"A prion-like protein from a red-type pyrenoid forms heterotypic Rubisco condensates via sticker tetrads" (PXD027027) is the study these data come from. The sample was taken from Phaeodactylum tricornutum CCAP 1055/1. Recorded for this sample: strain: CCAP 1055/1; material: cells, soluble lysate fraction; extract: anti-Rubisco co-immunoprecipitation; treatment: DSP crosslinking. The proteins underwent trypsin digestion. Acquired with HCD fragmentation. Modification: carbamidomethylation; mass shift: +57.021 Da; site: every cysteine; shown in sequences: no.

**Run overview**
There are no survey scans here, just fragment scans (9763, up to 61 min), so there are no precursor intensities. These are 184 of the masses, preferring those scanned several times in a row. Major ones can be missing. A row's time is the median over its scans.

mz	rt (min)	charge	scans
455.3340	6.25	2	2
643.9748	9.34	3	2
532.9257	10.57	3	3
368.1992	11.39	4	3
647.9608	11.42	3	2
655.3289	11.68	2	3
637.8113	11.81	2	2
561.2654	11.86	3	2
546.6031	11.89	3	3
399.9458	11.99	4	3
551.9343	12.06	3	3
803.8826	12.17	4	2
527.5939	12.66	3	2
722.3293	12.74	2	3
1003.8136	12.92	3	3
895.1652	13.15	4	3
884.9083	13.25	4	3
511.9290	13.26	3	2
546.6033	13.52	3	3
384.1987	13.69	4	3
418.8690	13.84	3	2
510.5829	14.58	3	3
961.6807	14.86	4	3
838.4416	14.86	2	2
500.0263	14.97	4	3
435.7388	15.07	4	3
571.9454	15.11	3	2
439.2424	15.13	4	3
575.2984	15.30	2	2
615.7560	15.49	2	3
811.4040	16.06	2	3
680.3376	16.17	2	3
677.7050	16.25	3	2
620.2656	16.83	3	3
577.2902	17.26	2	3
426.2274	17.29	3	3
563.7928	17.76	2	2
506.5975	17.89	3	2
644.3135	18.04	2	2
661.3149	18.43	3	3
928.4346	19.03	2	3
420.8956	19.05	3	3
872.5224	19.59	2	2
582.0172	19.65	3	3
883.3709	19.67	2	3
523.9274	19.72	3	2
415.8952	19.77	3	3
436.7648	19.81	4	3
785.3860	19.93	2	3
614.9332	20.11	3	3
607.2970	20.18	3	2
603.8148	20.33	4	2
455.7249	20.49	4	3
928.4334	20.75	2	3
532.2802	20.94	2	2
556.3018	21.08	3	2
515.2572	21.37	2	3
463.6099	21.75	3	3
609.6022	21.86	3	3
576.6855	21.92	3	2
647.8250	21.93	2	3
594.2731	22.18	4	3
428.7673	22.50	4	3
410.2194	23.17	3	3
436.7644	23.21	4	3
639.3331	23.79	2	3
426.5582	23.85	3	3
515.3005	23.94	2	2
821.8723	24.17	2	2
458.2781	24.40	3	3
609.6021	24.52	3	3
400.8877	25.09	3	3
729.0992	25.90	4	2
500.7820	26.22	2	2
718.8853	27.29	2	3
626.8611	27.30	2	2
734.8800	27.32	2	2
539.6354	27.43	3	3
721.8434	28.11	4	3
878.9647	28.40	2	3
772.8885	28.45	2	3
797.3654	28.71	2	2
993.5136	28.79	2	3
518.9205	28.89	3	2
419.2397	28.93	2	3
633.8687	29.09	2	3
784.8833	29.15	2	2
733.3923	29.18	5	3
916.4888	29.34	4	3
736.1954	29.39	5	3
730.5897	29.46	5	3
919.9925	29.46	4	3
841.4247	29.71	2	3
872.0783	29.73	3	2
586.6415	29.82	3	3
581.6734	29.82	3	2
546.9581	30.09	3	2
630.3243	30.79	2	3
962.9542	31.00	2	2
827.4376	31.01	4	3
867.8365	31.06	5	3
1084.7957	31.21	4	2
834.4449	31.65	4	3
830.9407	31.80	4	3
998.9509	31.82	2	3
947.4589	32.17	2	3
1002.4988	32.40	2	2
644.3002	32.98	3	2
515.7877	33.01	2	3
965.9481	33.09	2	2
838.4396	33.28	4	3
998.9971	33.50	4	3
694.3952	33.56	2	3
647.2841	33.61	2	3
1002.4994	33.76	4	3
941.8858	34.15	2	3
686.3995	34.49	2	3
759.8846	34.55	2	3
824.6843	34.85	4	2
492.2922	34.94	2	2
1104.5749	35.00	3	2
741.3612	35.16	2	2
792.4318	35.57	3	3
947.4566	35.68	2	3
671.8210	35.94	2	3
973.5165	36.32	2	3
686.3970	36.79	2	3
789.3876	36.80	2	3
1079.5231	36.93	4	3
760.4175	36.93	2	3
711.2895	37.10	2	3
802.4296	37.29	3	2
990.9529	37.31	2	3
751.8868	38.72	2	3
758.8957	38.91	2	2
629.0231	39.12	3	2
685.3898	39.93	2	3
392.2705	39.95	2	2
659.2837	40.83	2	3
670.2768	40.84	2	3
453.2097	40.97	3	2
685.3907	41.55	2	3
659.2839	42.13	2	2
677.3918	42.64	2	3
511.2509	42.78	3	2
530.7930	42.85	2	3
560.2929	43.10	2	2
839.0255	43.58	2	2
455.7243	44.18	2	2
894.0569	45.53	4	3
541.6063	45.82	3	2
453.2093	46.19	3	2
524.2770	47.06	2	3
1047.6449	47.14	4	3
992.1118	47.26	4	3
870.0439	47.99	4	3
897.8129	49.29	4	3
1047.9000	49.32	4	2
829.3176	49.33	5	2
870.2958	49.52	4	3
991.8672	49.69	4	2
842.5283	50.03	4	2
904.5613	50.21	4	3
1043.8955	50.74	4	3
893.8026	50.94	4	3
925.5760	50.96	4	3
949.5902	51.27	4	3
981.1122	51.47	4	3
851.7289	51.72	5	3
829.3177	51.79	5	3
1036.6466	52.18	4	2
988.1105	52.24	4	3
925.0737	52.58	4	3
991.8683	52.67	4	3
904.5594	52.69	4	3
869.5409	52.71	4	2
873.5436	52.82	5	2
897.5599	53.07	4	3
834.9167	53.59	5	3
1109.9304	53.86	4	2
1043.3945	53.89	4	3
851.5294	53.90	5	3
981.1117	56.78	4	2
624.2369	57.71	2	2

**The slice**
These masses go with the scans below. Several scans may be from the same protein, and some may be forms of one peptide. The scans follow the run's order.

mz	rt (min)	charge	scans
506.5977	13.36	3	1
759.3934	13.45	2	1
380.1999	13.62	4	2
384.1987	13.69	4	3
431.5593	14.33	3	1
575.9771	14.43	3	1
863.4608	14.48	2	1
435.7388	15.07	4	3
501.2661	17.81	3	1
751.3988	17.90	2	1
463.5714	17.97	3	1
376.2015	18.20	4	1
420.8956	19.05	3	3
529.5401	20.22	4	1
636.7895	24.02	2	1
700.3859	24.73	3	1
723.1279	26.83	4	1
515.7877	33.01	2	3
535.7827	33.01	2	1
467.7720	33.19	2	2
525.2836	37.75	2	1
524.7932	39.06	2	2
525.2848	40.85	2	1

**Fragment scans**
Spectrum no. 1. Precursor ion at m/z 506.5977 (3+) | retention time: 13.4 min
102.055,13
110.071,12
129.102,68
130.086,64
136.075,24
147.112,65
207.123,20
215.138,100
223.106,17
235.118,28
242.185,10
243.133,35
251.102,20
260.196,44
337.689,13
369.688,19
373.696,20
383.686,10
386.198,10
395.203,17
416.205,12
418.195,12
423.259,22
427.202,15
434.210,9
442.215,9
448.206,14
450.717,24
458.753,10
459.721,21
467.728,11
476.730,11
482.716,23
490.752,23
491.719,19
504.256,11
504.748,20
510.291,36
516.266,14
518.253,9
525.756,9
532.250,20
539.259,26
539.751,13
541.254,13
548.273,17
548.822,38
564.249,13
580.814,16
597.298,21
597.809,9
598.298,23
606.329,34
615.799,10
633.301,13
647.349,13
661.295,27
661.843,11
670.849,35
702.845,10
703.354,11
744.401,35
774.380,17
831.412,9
Peptide matches:
1. LEDM(ox)RIPHSYLK [99%]
Explained peaks: 102.055 -> immonium E, 110.071 -> immonium H, 129.102 -> y1-H2O, 130.086 -> y1-NH3, 136.075 -> immonium Y, 147.112 -> y1, 207.123 -> internal-PH-CO, 215.138 -> a2, 223.106 -> internal-SY-CO, 235.118 -> internal-PH, 242.185 -> y2-H2O, 243.133 -> b2, 251.102 -> internal-SY, 260.196 -> y2, 423.259 -> y3, 504.748 -> b8²⁺, 510.291 -> y4, 532.250 -> internal-DM(ox)RI, 539.259 -> b9-H2O²⁺, 539.751 -> b9-NH3²⁺, 580.814 -> y9²⁺, 597.298 -> b5-CH4SO, 598.298 -> internal-PHSYL, 633.301 -> a5, 647.349 -> y5, 661.295 -> b5, 670.849 -> y11-CH4SO²⁺, 702.845 -> y11²⁺, 744.401 -> y6, 774.380 -> b6

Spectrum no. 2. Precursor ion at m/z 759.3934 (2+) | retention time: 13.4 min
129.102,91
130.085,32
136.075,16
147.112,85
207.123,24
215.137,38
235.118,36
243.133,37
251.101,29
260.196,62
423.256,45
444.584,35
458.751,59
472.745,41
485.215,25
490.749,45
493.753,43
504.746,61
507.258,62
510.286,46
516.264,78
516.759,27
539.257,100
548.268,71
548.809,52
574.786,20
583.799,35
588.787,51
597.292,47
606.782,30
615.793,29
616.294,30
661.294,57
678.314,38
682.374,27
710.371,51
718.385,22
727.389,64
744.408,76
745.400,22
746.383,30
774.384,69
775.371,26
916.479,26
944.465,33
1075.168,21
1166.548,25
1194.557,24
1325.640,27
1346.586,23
The same neutral mass as scan 1, in a different charge state and at about the same time. The peaks in common include scan 1's b5, b6, b8²⁺, y1, y2, y3, y4 and y6.
Peptide matches:
1. LEDM(ox)RIPHSYLK [99%]
Explained peaks: 129.102 -> y1-H2O, 130.085 -> y1-NH3, 136.075 -> immonium Y, 147.112 -> y1, 207.123 -> internal-PH-CO, 215.137 -> a2, 235.118 -> internal-PH, 243.133 -> b2, 251.101 -> internal-SY, 260.196 -> y2, 423.256 -> y3, 485.215 -> internal-PHSY, 504.746 -> b8²⁺, 510.286 -> y4, 539.257 -> b9-H2O²⁺, 548.268 -> b9²⁺, 661.294 -> b5, 727.389 -> y6-NH3, 744.408 -> y6, 746.383 -> a6, 774.384 -> b6

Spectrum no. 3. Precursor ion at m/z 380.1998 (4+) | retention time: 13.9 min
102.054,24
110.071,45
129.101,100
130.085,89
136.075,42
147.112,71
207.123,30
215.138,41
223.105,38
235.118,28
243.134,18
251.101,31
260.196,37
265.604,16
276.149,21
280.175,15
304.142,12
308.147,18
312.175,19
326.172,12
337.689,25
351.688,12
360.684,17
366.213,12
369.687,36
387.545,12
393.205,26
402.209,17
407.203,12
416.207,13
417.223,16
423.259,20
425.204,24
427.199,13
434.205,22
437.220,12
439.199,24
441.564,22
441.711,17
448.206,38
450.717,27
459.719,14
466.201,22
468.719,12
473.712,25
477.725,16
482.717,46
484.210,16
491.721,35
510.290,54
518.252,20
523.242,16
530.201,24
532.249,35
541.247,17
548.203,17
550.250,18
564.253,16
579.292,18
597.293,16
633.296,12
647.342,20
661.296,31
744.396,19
Same neutral mass as scan 1, at another charge. Recurring here: that scan's b2, b5, y1, y2, y3, y4, y5 and y6.
Peptide matches:
1. LEDM(ox)RIPHSYLK [99%]
Explained peaks: 102.054 -> immonium E, 110.071 -> immonium H, 129.101 -> y1-H2O, 130.085 -> y1-NH3, 136.075 -> immonium Y, 147.112 -> y1, 215.138 -> a2, 243.134 -> b2, 260.196 -> y2, 387.545 -> y9³⁺, 417.223 -> internal-M(ox)RI, 423.259 -> y3, 510.290 -> y4, 532.249 -> internal-DM(ox)RI, 597.293 -> b5-CH4SO, 633.296 -> a5, 647.342 -> y5, 661.296 -> b5, 744.396 -> y6

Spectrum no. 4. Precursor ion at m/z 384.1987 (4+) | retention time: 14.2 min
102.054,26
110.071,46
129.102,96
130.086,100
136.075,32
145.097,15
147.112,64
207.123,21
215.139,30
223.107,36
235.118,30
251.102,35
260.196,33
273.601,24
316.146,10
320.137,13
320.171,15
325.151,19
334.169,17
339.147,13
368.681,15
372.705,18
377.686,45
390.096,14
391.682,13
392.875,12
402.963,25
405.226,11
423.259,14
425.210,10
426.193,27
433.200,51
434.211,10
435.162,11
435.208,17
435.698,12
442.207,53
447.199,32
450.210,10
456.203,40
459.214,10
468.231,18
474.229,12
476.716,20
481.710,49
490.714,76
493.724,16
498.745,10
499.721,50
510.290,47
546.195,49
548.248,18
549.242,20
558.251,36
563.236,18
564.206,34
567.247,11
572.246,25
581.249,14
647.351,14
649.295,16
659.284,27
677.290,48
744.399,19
Compared with scan 2, this peptide measures about 15.99 Da heavier. Recurring here: scan 2's y1, y2, y3, y4 and y6. Moved by the same mass: that scan's b5 to 677.290.
Peptide matches:
1. LEDM(diox)RIPHSYLK [80%]
2. something else [20%]
Explained peaks: 102.054 -> immonium E, 110.071 -> immonium H, 129.102 -> y1-H2O, 130.086 -> y1-NH3, 136.075 -> immonium Y, 147.112 -> y1, 215.139 -> a2, 260.196 -> y2, 339.147 -> b5²⁺, 372.705 -> y6²⁺, 392.875 -> y9³⁺, 423.259 -> y3, 435.162 -> internal-DM(diox)R, 435.208 -> b7-H2O²⁺, 435.698 -> b7-NH3²⁺, 474.229 -> y11³⁺, 510.290 -> y4, 548.248 -> internal-DM(diox)RI, 564.206 -> internal-EDM(diox)R, 647.351 -> y5, 649.295 -> a5, 659.284 -> b5-H2O, 677.290 -> b5, 744.399 -> y6

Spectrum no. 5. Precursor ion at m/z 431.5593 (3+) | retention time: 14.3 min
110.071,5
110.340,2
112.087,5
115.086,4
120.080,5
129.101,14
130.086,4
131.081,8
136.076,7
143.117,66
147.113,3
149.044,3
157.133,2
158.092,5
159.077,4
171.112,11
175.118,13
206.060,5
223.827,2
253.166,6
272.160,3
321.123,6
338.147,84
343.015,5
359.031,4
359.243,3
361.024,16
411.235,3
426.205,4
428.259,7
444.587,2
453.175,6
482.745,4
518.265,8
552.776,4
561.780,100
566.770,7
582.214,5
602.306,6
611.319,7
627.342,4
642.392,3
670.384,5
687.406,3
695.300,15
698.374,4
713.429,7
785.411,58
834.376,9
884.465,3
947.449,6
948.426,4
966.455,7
Peptide matches:
1. AVSALRLEDM(diox)R [90%]
Explained peaks: 112.087 -> immonium R-NH3, 131.081 -> internal-SA-CO, 143.117 -> a2, 158.092 -> y1-NH3, 159.077 -> internal-SA, 171.112 -> b2, 175.118 -> y1, 272.160 -> internal-SAL, 321.123 -> y2-NH3, 338.147 -> y2, 426.205 -> y6²⁺, 428.259 -> internal-SALR, 453.175 -> y3, 482.745 -> y7²⁺, 518.265 -> y8²⁺, 552.776 -> y9-H2O²⁺, 561.780 -> y9²⁺, 582.214 -> y4, 602.306 -> y10-H2O²⁺, 611.319 -> y10²⁺, 695.300 -> y5, 834.376 -> y6-NH3, 947.449 -> y7-NH3

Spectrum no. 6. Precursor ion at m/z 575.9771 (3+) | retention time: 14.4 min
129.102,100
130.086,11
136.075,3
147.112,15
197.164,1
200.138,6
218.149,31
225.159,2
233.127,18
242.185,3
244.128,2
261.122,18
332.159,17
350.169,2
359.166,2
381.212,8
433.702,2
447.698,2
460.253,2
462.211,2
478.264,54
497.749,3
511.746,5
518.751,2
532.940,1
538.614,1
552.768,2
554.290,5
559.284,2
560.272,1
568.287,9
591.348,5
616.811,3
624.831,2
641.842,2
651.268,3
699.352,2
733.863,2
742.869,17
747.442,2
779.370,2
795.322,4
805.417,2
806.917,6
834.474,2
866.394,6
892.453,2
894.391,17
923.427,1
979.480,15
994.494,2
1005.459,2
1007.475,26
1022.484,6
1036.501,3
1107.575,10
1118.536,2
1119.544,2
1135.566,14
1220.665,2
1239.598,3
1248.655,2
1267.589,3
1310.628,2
Peptide matches:
1. IKSDRYESGVIPYAK [99%]
Explained peaks: 129.102 -> y1-H2O, 130.086 -> y1-NH3, 136.075 -> immonium Y, 147.112 -> y1, 200.138 -> y2-H2O, 218.149 -> y2, 225.159 -> b2-NH3, 233.127 -> internal-PY-CO, 242.185 -> b2, 244.128 -> internal-SGV, 261.122 -> internal-PY, 332.159 -> internal-PYA, 359.166 -> internal-SDR, 381.212 -> y3, 460.253 -> y4-H2O, 478.264 -> y4, 518.751 -> b9²⁺, 559.284 -> b10-H2O²⁺, 568.287 -> b10²⁺, 591.348 -> y5, 624.831 -> b11²⁺, 641.842 -> y11²⁺, 699.352 -> y12²⁺, 733.863 -> y13-H2O²⁺, 742.869 -> y13²⁺, 747.442 -> y7, 806.917 -> y14²⁺, 834.474 -> y8, 892.453 -> b7, 979.480 -> b8, 1036.501 -> b9, 1107.575 -> a10, 1118.536 -> b10-NH3, 1119.544 -> b10-NH3 M+1, 1135.566 -> b10, 1220.665 -> a11, 1248.655 -> b11

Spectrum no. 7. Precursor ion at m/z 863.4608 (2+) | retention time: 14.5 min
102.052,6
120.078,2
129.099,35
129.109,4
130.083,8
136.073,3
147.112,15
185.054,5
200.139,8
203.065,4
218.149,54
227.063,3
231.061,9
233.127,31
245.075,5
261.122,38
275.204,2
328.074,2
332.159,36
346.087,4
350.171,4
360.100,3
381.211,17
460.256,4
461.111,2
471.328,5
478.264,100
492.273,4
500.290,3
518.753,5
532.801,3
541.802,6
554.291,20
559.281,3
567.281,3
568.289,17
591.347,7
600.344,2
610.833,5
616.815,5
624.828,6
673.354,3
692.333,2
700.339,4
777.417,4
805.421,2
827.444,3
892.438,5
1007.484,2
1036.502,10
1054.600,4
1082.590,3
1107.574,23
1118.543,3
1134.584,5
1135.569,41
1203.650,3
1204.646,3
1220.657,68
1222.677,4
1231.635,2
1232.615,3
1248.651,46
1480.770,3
Same neutral mass as scan 6, in a different charge state and at about the same time. Shared peaks include that scan's b10²⁺, b11, b11²⁺, y1, y2, y3, y4 and y5.
Peptide matches:
1. IKSDRYESGVIPYAK [98%]
Explained peaks: 130.083 -> y1-NH3, 136.073 -> immonium Y, 147.112 -> y1, 185.054 -> internal-SD-H2O, 200.139 -> y2-H2O, 203.065 -> internal-SD, 218.149 -> y2, 233.127 -> internal-PY-CO, 261.122 -> internal-PY, 332.159 -> internal-PYA, 381.211 -> y3, 460.256 -> y4-H2O, 478.264 -> y4, 518.753 -> b9²⁺, 559.281 -> b10-H2O²⁺, 568.289 -> b10²⁺, 591.347 -> y5, 600.344 -> b5, 624.828 -> b11²⁺, 673.354 -> b12²⁺, 1036.502 -> b9, 1107.574 -> a10, 1118.543 -> b10-NH3, 1135.569 -> b10, 1220.657 -> a11, 1231.635 -> b11-NH3, 1248.651 -> b11

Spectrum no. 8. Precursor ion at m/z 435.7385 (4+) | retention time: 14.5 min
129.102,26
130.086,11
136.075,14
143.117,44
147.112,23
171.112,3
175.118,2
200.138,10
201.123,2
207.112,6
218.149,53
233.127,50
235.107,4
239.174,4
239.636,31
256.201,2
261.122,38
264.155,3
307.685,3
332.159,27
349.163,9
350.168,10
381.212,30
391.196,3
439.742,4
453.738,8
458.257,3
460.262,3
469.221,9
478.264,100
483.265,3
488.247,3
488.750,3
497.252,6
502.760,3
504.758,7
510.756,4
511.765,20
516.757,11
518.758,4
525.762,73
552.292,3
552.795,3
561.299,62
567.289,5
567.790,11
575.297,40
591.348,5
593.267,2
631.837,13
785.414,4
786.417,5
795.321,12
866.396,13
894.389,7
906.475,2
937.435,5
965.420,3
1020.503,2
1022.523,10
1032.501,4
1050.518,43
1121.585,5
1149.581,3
Compared with scan 6, the neutral mass is about 14.02 Da heavier. The peaks in common include scan 6's y1, y2, y3, y4 and y5. Moved by the same mass, divided by the ion's charge: scan 6's b2 to 256.201, b9 to 1050.518, b9²⁺ to 525.762, b10 to 1149.581, b10²⁺ to 575.297.
Peptide matches:
1. IK(me)SDRYESGVIPYAK [85%]
2. something else [15%]
Explained peaks: 129.102 -> y1-H2O, 130.086 -> y1-NH3, 136.075 -> immonium Y, 147.112 -> y1, 200.138 -> y2-H2O, 201.123 -> y2-NH3, 207.112 -> internal-YA-CO, 218.149 -> y2, 233.127 -> internal-PY-CO, 235.107 -> internal-YA, 239.174 -> b2-NH3, 239.636 -> y4²⁺, 256.201 -> b2, 261.122 -> internal-PY, 307.685 -> b5²⁺, 332.159 -> internal-PYA, 381.212 -> y3, 453.738 -> b7²⁺, 458.257 -> b4, 478.264 -> y4, 488.247 -> b8-H2O²⁺, 488.750 -> b8-H2O²⁺ M+1, 497.252 -> b8²⁺, 516.757 -> b9-H2O²⁺, 525.762 -> b9²⁺, 575.297 -> b10²⁺, 591.348 -> y5, 631.837 -> b11²⁺, 1022.523 -> a9, 1032.501 -> b9-H2O, 1050.518 -> b9, 1121.585 -> a10, 1149.581 -> b10

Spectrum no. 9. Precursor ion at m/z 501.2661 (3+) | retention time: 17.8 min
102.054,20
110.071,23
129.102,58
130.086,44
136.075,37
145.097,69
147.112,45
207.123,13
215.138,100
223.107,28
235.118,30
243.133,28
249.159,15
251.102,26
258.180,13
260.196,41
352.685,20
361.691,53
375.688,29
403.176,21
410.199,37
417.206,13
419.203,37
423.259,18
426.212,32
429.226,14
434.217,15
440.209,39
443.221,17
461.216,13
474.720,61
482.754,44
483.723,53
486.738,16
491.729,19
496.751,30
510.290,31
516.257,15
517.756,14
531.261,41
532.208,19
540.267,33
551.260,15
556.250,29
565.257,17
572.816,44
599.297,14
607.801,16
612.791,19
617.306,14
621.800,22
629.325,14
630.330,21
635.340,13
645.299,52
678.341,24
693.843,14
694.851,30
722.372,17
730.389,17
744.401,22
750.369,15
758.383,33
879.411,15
Against scan 3, the neutral mass is about 15.99 Da lighter. The peaks in common include that scan's b2, y1, y2, y3, y4 and y6. Moved by the same mass: scan 3's b5 to 645.299.
Peptide matches:
1. LEDMRIPHSYLK [99%]
Explained peaks: 102.054 -> immonium E, 110.071 -> immonium H, 129.102 -> y1-H2O, 130.086 -> y1-NH3, 136.075 -> immonium Y, 147.112 -> y1, 207.123 -> internal-PH-CO, 215.138 -> a2, 223.107 -> internal-SY-CO, 235.118 -> internal-PH, 243.133 -> b2, 251.102 -> internal-SY, 260.196 -> y2, 403.176 -> internal-DMR, 423.259 -> y3, 496.751 -> b8²⁺, 510.290 -> y4, 516.257 -> internal-DMRI, 531.261 -> b9-H2O²⁺, 540.267 -> b9²⁺, 572.816 -> y9²⁺, 612.791 -> b10-H2O²⁺, 617.306 -> a5, 621.800 -> b10²⁺, 630.330 -> y10²⁺, 645.299 -> b5, 678.341 -> b11²⁺, 694.851 -> y11²⁺, 730.389 -> a6, 744.401 -> y6, 758.383 -> b6

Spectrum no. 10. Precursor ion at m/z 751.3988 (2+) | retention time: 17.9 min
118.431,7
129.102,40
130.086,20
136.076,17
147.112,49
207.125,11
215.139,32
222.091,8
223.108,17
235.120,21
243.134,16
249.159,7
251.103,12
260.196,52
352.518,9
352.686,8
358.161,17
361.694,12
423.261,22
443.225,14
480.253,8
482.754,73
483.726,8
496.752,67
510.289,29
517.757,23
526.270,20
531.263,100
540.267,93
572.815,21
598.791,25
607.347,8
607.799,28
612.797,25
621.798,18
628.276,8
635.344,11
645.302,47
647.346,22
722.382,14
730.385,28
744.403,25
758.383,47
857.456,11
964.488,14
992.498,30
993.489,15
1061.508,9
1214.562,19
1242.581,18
Same neutral mass as scan 9, at another charge and at about the same time. Shared peaks include scan 9's b9²⁺, b10²⁺, y1, y2, y3, y4, y6 and y9²⁺.
Peptide matches:
1. LEDMRIPHSYLK [99%]
Explained peaks: 129.102 -> y1-H2O, 130.086 -> y1-NH3, 136.076 -> immonium Y, 147.112 -> y1, 207.125 -> internal-PH-CO, 215.139 -> a2, 223.108 -> internal-SY-CO, 235.120 -> internal-PH, 243.134 -> b2, 251.103 -> internal-SY, 260.196 -> y2, 358.161 -> b3, 423.261 -> y3, 496.752 -> b8²⁺, 510.289 -> y4, 531.263 -> b9-H2O²⁺, 540.267 -> b9²⁺, 572.815 -> y9²⁺, 612.797 -> b10-H2O²⁺, 621.798 -> b10²⁺, 628.276 -> b5-NH3, 645.302 -> b5, 647.346 -> y5, 730.385 -> a6, 744.403 -> y6, 758.383 -> b6, 992.498 -> b8, 1061.508 -> b9-H2O, 1242.581 -> b10

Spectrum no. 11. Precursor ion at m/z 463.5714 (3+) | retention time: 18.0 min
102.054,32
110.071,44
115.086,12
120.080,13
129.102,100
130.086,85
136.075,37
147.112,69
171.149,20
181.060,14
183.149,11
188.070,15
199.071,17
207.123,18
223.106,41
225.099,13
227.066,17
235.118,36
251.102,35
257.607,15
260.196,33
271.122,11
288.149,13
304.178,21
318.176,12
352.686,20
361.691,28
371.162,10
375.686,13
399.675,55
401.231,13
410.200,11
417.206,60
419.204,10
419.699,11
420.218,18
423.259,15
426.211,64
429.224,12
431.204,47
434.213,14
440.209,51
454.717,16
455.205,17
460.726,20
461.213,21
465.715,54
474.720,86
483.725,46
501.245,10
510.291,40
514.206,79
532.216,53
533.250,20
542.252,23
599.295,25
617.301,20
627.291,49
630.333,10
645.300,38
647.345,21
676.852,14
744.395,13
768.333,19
Against scan 9, the neutral mass is about 113.08 Da lighter. Shared peaks include scan 9's y1, y2, y3, y4, y6 and y10²⁺. Shifted by that mass, divided by the ion's charge: scan 9's b5 to 532.216 (b4 here), b6 to 645.300 (b5 here), b8²⁺ to 440.209 (b7²⁺ here), b9²⁺ to 483.725 (b8²⁺ here).
Peptide matches:
1. EDMRIPHSYLK [99%]
Explained peaks: 102.054 -> a1, 110.071 -> immonium H, 129.102 -> y1-H2O, 130.086 -> y1-NH3, 136.075 -> immonium Y, 147.112 -> y1, 207.123 -> internal-PH-CO, 223.106 -> internal-SY-CO, 225.099 -> internal-HS, 227.066 -> b2-H2O, 235.118 -> internal-PH, 251.102 -> internal-SY, 257.607 -> b4-H2O²⁺, 260.196 -> y2, 288.149 -> internal-MR, 401.231 -> internal-MRI, 423.259 -> y3, 431.204 -> b7-H2O²⁺, 440.209 -> b7²⁺, 474.720 -> b8-H2O²⁺, 483.725 -> b8²⁺, 501.245 -> internal-HSYL, 510.291 -> y4, 514.206 -> b4-H2O, 532.216 -> b4, 617.301 -> a5, 627.291 -> b5-H2O, 630.333 -> y10²⁺, 645.300 -> b5, 647.345 -> y5, 744.395 -> y6

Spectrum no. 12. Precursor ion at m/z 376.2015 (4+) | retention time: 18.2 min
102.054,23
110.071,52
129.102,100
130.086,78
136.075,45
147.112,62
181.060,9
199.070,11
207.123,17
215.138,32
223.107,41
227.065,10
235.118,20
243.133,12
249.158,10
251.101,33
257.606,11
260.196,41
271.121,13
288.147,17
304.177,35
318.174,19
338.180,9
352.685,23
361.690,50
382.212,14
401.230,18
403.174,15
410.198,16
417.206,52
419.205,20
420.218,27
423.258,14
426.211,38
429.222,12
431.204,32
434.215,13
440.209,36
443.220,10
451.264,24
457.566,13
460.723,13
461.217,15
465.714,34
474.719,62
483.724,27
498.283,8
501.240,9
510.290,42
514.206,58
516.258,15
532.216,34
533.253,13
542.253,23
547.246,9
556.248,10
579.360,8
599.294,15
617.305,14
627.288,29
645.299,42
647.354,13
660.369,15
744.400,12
Same neutral mass as scan 9, in a different charge state and at about the same time. The peaks in common include scan 9's b2, b5, y1, y2, y3, y4 and y6.
Peptide matches:
1. LEDMRIPHSYLK [99%]
Explained peaks: 102.054 -> immonium E, 110.071 -> immonium H, 129.102 -> y1-H2O, 130.086 -> y1-NH3, 136.075 -> immonium Y, 147.112 -> y1, 215.138 -> a2, 243.133 -> b2, 260.196 -> y2, 382.212 -> y9³⁺, 401.230 -> internal-MRI, 403.174 -> internal-DMR, 423.258 -> y3, 498.283 -> internal-MRIP, 501.240 -> internal-HSYL, 510.290 -> y4, 516.258 -> internal-DMRI, 532.216 -> internal-EDMR, 617.305 -> a5, 627.288 -> b5-H2O, 645.299 -> b5, 647.354 -> y5, 744.400 -> y6

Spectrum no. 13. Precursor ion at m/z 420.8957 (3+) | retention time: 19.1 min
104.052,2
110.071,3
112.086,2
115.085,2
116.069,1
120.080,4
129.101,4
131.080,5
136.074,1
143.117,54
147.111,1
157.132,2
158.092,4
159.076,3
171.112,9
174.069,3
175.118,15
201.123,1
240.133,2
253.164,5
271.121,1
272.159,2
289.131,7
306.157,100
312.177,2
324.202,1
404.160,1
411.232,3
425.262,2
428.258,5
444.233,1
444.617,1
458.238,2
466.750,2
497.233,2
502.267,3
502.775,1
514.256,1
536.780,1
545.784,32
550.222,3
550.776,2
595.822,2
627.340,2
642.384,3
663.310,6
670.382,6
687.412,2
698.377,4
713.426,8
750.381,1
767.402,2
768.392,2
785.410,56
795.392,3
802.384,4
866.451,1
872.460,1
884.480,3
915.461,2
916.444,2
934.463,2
Compared with scan 5, this peptide measures about 31.99 Da lighter. Recurring here: scan 5's b2 and y1. Shifted by that mass, divided by the ion's charge: scan 5's y2 to 306.157, y4 to 550.222, y5 to 663.310, y7²⁺ to 466.750, y8²⁺ to 502.267.
Peptide matches:
1. AVSALRLEDMR [99%]
Explained peaks: 104.052 -> immonium M, 112.086 -> immonium R-NH3, 131.080 -> internal-SA-CO, 143.117 -> a2, 158.092 -> y1-NH3, 159.076 -> internal-SA, 171.112 -> b2, 175.118 -> y1, 240.133 -> b3-H2O, 272.159 -> internal-SAL, 289.131 -> y2-NH3, 306.157 -> y2, 404.160 -> y3-NH3, 428.258 -> internal-SALR, 458.238 -> y7-NH3²⁺, 466.750 -> y7²⁺, 502.267 -> y8²⁺, 514.256 -> internal-RLED, 536.780 -> y9-H2O²⁺, 545.784 -> y9²⁺, 550.222 -> y4, 663.310 -> y5, 802.384 -> y6-NH3, 915.461 -> y7-NH3

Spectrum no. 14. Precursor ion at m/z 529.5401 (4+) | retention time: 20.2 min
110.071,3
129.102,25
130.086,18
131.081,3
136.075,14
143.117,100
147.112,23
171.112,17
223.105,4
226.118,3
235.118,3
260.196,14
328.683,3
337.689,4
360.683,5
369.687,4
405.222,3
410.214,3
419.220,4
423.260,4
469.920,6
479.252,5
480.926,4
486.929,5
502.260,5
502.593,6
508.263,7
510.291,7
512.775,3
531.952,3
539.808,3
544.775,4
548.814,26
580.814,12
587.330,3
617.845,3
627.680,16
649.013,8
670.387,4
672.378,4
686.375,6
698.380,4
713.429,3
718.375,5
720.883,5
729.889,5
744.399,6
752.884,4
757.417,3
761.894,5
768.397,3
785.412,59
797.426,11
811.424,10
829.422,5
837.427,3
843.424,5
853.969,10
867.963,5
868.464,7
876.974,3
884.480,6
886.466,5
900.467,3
Relative to scan 2, this peptide measures about 597.36 Da heavier. Recurring here: that scan's y1, y2, y3, y4 and y6.
Peptide matches:
1. AVSALRLEDM(ox)RIPHSYLK [90%]
Explained peaks: 110.071 -> immonium H, 129.102 -> y1-H2O, 130.086 -> y1-NH3, 136.075 -> immonium Y, 143.117 -> a2, 147.112 -> y1, 171.112 -> b2, 235.118 -> internal-PH, 260.196 -> y2, 423.260 -> y3, 510.291 -> y4, 548.814 -> y9-CH4SO²⁺, 580.814 -> y9²⁺, 649.013 -> y16³⁺, 686.375 -> b12²⁺, 744.399 -> y6

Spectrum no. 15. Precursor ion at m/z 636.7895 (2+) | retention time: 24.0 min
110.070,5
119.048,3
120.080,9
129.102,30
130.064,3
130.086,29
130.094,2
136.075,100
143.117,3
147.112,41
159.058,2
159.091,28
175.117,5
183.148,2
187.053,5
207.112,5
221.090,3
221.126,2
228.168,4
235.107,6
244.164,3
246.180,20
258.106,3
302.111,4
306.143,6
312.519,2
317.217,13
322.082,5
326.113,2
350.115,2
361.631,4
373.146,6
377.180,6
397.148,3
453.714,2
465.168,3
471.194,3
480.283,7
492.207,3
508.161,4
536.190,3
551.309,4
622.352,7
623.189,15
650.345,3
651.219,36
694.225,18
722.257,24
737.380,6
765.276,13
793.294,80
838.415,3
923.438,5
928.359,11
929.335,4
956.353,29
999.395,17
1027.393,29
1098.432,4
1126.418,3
Peptide matches: unassigned

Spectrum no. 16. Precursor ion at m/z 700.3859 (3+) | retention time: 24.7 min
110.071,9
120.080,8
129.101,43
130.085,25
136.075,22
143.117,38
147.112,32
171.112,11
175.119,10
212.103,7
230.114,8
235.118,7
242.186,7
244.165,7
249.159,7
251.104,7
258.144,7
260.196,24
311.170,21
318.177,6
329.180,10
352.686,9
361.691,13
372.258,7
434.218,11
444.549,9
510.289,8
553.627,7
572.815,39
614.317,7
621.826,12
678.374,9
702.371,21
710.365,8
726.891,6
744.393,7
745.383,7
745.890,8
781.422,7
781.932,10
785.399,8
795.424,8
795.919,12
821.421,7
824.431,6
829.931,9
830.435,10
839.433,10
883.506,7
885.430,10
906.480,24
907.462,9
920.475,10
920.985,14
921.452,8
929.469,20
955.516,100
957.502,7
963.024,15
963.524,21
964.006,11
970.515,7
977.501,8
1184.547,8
Relative to scan 14, the neutral mass is about 16.00 Da lighter. The peaks in common include that scan's b2, y1, y2, y4 and y6. Moved by the same mass, divided by the ion's charge: that scan's b12²⁺ to 678.374, y9²⁺ to 572.815.
Peptide matches:
1. AVSALRLEDMRIPHSYLK [99%]
Explained peaks: 110.071 -> immonium H, 129.101 -> y1-H2O, 130.085 -> y1-NH3, 136.075 -> immonium Y, 143.117 -> a2, 147.112 -> y1, 171.112 -> b2, 235.118 -> internal-PH, 242.186 -> y2-H2O, 251.104 -> internal-SY, 258.144 -> b3, 260.196 -> y2, 311.170 -> b4-H2O, 329.180 -> b4, 510.289 -> y4, 572.815 -> y9²⁺, 621.826 -> b11²⁺, 678.374 -> b12²⁺, 744.393 -> y6, 795.424 -> b14²⁺, 795.919 -> b14²⁺ M+1, 829.931 -> b15-H2O²⁺, 830.435 -> b15-NH3²⁺, 920.475 -> b16²⁺, 920.985 -> b16²⁺ M+1, 955.516 -> b9

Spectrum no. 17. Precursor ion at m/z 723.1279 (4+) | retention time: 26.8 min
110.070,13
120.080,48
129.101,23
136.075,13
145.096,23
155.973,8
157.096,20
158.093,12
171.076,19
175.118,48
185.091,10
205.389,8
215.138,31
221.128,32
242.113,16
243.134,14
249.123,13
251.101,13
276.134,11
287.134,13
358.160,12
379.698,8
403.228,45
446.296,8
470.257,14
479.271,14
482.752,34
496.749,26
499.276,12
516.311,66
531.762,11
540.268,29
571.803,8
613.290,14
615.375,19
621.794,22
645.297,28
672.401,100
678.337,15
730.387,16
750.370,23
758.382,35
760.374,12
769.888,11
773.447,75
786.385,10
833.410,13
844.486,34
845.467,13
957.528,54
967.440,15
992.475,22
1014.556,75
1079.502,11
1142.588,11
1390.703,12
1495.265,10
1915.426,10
Against scan 10, this peptide measures about 1387.70 Da heavier. The peaks in common include that scan's b2, b3, b5 and b6.
Peptide matches:
1. LEDMRIP(ox)HSYLKTFQGP(ox)ATGVIVER [60%]
2. LEDMRIPH(ox)SYLKTFQGP(ox)ATGVIVER [30%]
Explained peaks under the best match: 110.070 -> immonium H, 120.080 -> immonium F, 129.101 -> internal-GV-CO, 136.075 -> immonium Y, 157.096 -> internal-GV, 158.093 -> y1-NH3, 171.076 -> internal-GP(ox), 175.118 -> y1, 185.091 -> internal-P(ox)A, 215.138 -> a2, 221.128 -> internal-TF-CO, 242.113 -> internal-GP(ox)A, 243.134 -> b2, 249.123 -> internal-TF, 251.101 -> internal-SY, 276.134 -> internal-FQ, 287.134 -> y2-NH3, 358.160 -> b3, 379.698 -> b6²⁺, 403.228 -> y3, 470.257 -> y9-H2O²⁺, 479.271 -> y9²⁺, 516.311 -> y4, 571.803 -> y11²⁺, 615.375 -> y5, 645.297 -> b5, 672.401 -> y6, 730.387 -> a6, 758.382 -> b6, 773.447 -> y7, 844.486 -> y8, 957.528 -> y9, 1014.556 -> y10

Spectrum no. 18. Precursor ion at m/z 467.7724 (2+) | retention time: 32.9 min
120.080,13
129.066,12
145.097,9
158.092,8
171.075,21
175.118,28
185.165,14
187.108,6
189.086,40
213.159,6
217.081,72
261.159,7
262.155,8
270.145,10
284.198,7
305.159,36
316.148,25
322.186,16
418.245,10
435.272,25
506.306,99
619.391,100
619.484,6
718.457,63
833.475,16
Peptide matches:
1. TDVLALFR [99%]
Explained peaks: 120.080 -> immonium F, 158.092 -> y1-NH3, 175.118 -> y1, 185.165 -> internal-VL-CO, 189.086 -> a2, 213.159 -> internal-VL, 217.081 -> b2, 261.159 -> internal-LF, 284.198 -> internal-VLA, 305.159 -> y2-NH3, 316.148 -> b3, 322.186 -> y2, 418.245 -> y3-NH3, 435.272 -> y3, 506.306 -> y4, 619.391 -> y5, 718.457 -> y6, 833.475 -> y7

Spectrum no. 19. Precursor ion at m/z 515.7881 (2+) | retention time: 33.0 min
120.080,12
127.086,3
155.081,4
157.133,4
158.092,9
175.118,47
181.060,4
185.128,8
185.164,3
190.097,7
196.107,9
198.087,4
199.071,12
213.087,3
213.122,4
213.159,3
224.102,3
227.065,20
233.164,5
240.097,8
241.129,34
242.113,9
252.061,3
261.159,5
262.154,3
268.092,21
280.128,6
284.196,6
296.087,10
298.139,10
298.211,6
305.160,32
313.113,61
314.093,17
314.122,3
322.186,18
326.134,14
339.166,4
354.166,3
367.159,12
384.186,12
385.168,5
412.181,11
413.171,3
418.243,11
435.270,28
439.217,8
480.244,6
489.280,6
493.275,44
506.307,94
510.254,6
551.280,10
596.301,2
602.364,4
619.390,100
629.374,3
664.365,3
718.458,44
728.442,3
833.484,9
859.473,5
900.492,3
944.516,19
Relative to scan 18, the neutral mass is about 96.03 Da heavier. Shared peaks include scan 18's y1, y2, y3, y4, y5, y6 and y7. Shifted by that mass: scan 18's b2 to 313.113 (b3 here), b3 to 412.181 (b4 here).
Peptide matches:
1. NT(-h2o)DVLALFR [85%]
2. something else [15%]
Explained peaks: 120.080 -> immonium F, 157.133 -> internal-LA-CO, 158.092 -> y1-NH3, 175.118 -> y1, 181.060 -> b2-NH3, 185.128 -> internal-LA, 185.164 -> internal-VL-CO, 198.087 -> b2, 199.071 -> internal-T(-h2o)D, 213.159 -> internal-VL, 233.164 -> internal-LF-CO, 261.159 -> internal-LF, 280.128 -> internal-T(-h2o)DV-H2O, 284.196 -> internal-VLA, 296.087 -> b3-NH3, 298.139 -> internal-T(-h2o)DV, 298.211 -> internal-LAL, 305.160 -> y2-NH3, 313.113 -> b3, 322.186 -> y2, 384.186 -> a4, 412.181 -> b4, 418.243 -> y3-NH3, 435.270 -> y3, 489.280 -> y4-NH3, 506.307 -> y4, 596.301 -> b6, 602.364 -> y5-NH3, 619.390 -> y5, 718.458 -> y6, 833.484 -> y7

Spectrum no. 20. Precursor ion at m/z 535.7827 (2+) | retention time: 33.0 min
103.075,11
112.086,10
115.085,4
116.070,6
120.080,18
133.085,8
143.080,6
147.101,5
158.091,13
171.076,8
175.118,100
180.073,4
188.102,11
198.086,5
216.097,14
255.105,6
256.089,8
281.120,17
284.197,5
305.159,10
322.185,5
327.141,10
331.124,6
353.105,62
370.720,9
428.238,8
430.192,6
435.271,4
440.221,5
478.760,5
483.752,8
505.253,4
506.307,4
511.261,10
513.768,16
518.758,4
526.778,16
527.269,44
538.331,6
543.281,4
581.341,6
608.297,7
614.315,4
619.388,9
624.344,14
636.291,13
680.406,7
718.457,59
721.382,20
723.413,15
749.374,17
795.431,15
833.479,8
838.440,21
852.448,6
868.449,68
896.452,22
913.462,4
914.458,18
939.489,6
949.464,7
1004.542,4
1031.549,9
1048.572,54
Relative to scan 19, this peptide measures about 39.99 Da heavier. Recurring here: scan 19's y1, y2, y3, y4, y5 and y6. Shifted by that mass: scan 19's b3 to 353.105, b6 to 636.291.
Peptide matches:
1. NTDVLALFR with a sodium ion in place of a proton (+21.982 Da) (unlocalised) [90%]
Explained peaks: 112.086 -> immonium R-NH3, 120.080 -> immonium F, 158.091 -> y1-NH3, 175.118 -> y1, 188.102 -> a2, 198.086 -> b2-H2O, 216.097 -> b2, 284.197 -> internal-VLA, 305.159 -> y2-NH3, 322.185 -> y2, 353.105 -> b3, 428.238 -> y7²⁺, 435.271 -> y3, 478.760 -> y8²⁺, 506.307 -> y4, 526.778 -> precursor-H2O²⁺, 527.269 -> precursor-NH3²⁺, 608.297 -> a6, 619.388 -> y5, 636.291 -> b6, 718.457 -> y6, 721.382 -> a7, 749.374 -> b7, 838.440 -> y7-NH3, 868.449 -> a8, 896.452 -> b8, 939.489 -> y8-NH3

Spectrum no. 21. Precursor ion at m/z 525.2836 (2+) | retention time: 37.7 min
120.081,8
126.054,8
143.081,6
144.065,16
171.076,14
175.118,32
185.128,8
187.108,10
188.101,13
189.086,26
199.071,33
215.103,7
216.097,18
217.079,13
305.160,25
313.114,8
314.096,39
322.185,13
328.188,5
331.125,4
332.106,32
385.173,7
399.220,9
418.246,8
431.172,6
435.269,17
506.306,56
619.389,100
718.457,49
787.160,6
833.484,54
Compared with scan 19, the neutral mass is about 18.99 Da heavier. Recurring here: that scan's y1, y2, y3, y4, y5, y6 and y7. Shifted by that mass: that scan's b2 to 217.079, b3 to 332.106, b4 to 431.172.
Peptide matches:
1. N(deam)TDVLALFR [99%]
Explained peaks: 120.081 -> immonium F, 175.118 -> y1, 185.128 -> internal-LA, 187.108 -> internal-DV-CO, 189.086 -> a2, 199.071 -> b2-H2O, 215.103 -> internal-DV, 217.079 -> b2, 305.160 -> y2-NH3, 314.096 -> b3-H2O, 322.185 -> y2, 328.188 -> internal-DVL, 332.106 -> b3, 399.220 -> internal-DVLA, 418.246 -> y3-NH3, 431.172 -> b4, 435.269 -> y3, 506.306 -> y4, 619.389 -> y5, 718.457 -> y6, 833.484 -> y7

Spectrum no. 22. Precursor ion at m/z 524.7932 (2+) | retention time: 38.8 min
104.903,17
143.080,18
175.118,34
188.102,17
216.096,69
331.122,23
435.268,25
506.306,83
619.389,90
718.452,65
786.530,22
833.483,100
Compared with scan 21, the neutral mass is about 0.98 Da lighter. The peaks in common include scan 21's y1, y3, y4, y5, y6 and y7. Moved by the same mass: scan 21's b2 to 216.096, b3 to 331.122.
Peptide matches:
1. NTDVLALFR [99%]
Explained peaks: 175.118 -> y1, 188.102 -> a2, 216.096 -> b2, 331.122 -> b3, 435.268 -> y3, 506.306 -> y4, 619.389 -> y5, 718.452 -> y6, 833.483 -> y7

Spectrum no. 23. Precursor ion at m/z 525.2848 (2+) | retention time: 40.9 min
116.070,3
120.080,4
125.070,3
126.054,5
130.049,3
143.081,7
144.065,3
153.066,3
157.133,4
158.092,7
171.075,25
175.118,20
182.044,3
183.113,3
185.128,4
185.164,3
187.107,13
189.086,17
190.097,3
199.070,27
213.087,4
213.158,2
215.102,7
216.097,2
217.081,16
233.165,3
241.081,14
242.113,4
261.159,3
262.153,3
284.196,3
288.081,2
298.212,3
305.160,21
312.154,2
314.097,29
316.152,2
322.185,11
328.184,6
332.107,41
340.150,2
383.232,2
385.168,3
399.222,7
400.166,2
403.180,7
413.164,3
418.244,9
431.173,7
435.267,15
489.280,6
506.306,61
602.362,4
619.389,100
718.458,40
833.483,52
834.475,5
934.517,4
The same precursor as scan 21, but 3 min later. Recurring here: that scan's b4, y1, y2, y3, y4, y5, y6 and y7.
Peptide matches:
1. N(deam)TDVLALFR [99%]
Explained peaks: 120.080 -> immonium F, 157.133 -> internal-LA-CO, 158.092 -> y1-NH3, 175.118 -> y1, 185.128 -> internal-LA, 185.164 -> internal-VL-CO, 187.107 -> internal-DV-CO, 189.086 -> a2, 199.070 -> b2-H2O, 213.158 -> internal-VL, 215.102 -> internal-DV, 217.081 -> b2, 233.165 -> internal-LF-CO, 261.159 -> internal-LF, 284.196 -> internal-VLA, 298.212 -> internal-LAL, 305.160 -> y2-NH3, 314.097 -> b3-H2O, 322.185 -> y2, 328.184 -> internal-DVL, 332.107 -> b3, 399.222 -> internal-DVLA, 403.180 -> a4, 413.164 -> b4-H2O, 418.244 -> y3-NH3, 431.173 -> b4, 435.267 -> y3, 489.280 -> y4-NH3, 506.306 -> y4, 602.362 -> y5-NH3, 619.389 -> y5, 718.458 -> y6, 833.483 -> y7

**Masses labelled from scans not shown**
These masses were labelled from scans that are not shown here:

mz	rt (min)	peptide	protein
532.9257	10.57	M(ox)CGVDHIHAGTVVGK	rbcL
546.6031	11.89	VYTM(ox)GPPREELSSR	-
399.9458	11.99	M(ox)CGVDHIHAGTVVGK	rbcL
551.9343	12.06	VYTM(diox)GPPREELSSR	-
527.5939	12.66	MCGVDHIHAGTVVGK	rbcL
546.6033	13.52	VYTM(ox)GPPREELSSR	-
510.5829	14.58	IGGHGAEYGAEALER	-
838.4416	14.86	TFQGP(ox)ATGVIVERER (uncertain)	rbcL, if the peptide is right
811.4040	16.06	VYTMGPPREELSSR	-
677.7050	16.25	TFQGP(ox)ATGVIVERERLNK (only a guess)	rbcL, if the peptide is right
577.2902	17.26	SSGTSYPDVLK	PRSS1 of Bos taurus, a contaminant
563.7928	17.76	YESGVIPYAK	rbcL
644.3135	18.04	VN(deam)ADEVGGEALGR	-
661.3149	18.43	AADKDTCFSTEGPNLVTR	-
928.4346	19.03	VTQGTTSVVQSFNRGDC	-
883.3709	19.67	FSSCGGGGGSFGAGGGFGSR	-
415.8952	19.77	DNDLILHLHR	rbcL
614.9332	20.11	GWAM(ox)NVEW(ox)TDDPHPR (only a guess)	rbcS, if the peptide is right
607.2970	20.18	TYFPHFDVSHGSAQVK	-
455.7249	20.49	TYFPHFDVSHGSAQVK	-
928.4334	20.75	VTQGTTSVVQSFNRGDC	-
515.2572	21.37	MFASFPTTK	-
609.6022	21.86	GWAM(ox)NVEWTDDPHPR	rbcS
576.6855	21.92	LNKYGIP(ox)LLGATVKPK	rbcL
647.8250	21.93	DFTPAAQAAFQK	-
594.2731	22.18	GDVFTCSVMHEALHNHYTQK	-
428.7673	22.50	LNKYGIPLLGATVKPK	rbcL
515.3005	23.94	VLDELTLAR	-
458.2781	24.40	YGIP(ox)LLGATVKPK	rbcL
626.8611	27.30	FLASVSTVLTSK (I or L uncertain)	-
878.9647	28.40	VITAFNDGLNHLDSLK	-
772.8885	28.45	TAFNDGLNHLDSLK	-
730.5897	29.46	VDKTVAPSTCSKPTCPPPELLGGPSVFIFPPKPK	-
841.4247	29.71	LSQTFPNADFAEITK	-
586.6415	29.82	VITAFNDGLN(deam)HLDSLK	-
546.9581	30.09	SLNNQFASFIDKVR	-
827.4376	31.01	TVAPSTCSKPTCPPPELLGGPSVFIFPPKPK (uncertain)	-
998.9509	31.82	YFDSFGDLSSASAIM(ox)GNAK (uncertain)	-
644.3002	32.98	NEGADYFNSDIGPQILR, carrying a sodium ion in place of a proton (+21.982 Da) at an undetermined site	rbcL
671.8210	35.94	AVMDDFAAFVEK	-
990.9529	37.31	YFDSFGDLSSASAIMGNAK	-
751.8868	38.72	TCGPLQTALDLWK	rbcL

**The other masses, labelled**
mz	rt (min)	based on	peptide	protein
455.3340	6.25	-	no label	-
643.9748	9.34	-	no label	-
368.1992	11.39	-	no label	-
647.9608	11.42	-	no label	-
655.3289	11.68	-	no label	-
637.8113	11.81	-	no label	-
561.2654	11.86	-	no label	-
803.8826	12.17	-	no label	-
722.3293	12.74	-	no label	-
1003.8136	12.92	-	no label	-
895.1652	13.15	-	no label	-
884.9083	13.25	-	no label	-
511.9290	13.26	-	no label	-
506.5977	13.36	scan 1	LEDM(ox)RIPHSYLK	rbcL
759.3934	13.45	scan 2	LEDM(ox)RIPHSYLK	rbcL
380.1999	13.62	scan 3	LEDM(ox)RIPHSYLK	rbcL
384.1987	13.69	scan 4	LEDM(diox)RIPHSYLK (uncertain)	rbcL, if the peptide is right
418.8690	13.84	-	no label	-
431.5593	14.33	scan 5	AVSALRLEDM(diox)R	rbcL
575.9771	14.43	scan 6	IKSDRYESGVIPYAK	rbcL
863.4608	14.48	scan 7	IKSDRYESGVIPYAK	rbcL
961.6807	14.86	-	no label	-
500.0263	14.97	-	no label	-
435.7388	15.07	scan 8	IK(me)SDRYESGVIPYAK	rbcL
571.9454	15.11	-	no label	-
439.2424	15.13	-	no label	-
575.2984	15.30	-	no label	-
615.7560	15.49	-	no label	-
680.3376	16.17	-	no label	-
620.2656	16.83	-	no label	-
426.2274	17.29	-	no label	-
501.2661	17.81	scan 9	LEDMRIPHSYLK	rbcL
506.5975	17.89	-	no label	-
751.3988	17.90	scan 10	LEDMRIPHSYLK	rbcL
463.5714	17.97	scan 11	EDMRIPHSYLK	rbcL
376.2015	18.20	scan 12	LEDMRIPHSYLK	rbcL
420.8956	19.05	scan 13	AVSALRLEDMR	rbcL
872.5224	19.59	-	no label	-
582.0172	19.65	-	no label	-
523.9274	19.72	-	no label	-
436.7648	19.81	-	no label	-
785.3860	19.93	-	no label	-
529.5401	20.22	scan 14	AVSALRLEDM(ox)RIPHSYLK	rbcL
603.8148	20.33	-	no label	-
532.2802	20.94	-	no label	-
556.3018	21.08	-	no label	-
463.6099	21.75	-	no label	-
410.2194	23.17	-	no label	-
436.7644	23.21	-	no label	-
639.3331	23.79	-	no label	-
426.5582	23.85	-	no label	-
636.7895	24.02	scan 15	no label	-
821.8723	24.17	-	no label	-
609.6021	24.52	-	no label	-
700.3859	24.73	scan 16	AVSALRLEDMRIPHSYLK	rbcL
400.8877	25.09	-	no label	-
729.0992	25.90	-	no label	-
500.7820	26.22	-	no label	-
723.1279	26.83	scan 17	LEDMRIP(ox)HSYLKTFQGP(ox)ATGVIVER (site uncertain)	rbcL
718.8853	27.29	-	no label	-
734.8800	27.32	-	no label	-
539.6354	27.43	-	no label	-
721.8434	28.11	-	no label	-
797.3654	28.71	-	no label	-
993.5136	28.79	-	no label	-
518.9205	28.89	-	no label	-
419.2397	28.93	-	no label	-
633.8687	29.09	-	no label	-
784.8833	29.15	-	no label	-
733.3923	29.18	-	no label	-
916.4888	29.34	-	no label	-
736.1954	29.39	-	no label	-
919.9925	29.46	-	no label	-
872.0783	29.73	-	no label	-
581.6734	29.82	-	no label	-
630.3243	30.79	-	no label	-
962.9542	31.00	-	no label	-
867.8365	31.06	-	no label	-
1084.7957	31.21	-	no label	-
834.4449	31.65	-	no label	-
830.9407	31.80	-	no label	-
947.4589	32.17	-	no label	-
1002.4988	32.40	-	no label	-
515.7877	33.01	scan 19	NT(-h2o)DVLALFR	rbcL
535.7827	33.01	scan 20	NTDVLALFR and a sodium ion in place of a proton (+21.982 Da), position not fixed by the fragments	rbcL
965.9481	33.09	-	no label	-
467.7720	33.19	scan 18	TDVLALFR	rbcL
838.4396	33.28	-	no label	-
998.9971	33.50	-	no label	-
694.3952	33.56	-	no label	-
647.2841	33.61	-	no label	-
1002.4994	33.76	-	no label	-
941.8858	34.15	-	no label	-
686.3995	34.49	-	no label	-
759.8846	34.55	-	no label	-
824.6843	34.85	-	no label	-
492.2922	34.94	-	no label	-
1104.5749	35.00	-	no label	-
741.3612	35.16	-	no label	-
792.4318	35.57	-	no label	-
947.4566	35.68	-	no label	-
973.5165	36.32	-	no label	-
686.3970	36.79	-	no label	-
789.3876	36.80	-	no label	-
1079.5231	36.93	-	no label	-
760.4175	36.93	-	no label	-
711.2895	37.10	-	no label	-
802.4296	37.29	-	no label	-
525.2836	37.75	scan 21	N(deam)TDVLALFR	rbcL
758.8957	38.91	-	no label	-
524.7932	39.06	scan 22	NTDVLALFR	rbcL
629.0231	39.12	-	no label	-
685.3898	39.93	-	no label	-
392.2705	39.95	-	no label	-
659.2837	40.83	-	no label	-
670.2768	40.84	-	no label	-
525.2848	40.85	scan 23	N(deam)TDVLALFR	rbcL
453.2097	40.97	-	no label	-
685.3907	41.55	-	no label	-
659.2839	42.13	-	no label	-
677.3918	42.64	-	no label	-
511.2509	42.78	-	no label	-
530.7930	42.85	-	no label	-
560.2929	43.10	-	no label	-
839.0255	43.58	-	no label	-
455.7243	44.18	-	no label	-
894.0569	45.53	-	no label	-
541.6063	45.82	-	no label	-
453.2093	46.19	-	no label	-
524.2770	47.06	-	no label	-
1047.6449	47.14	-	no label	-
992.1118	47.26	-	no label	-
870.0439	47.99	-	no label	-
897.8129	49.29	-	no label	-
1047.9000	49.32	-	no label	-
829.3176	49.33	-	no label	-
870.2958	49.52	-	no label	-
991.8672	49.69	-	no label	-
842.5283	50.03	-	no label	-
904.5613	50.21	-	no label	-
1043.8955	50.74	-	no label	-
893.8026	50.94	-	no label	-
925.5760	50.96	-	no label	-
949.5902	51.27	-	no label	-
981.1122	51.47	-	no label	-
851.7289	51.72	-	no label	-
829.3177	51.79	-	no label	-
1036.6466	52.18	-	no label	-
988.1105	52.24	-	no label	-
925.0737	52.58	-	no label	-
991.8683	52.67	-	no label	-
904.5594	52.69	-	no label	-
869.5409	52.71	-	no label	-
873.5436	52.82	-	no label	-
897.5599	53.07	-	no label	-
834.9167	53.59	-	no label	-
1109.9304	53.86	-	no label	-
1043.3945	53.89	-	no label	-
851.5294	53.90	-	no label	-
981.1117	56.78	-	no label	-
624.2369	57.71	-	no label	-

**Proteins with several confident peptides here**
- Scans 1, 2, 3, 5, 6, 7, 8, 9, 10, 11, 12, 13, 14, 16, 17, 18, 19, 20, 21, 22 and 23: 8 peptides of Ribulose bisphosphate carboxylase large chain (rbcL, Q9TK52). These scans cover residues 11-25, 37-45 and 133-163 of its 490 residues. Scan 4 may belong here too.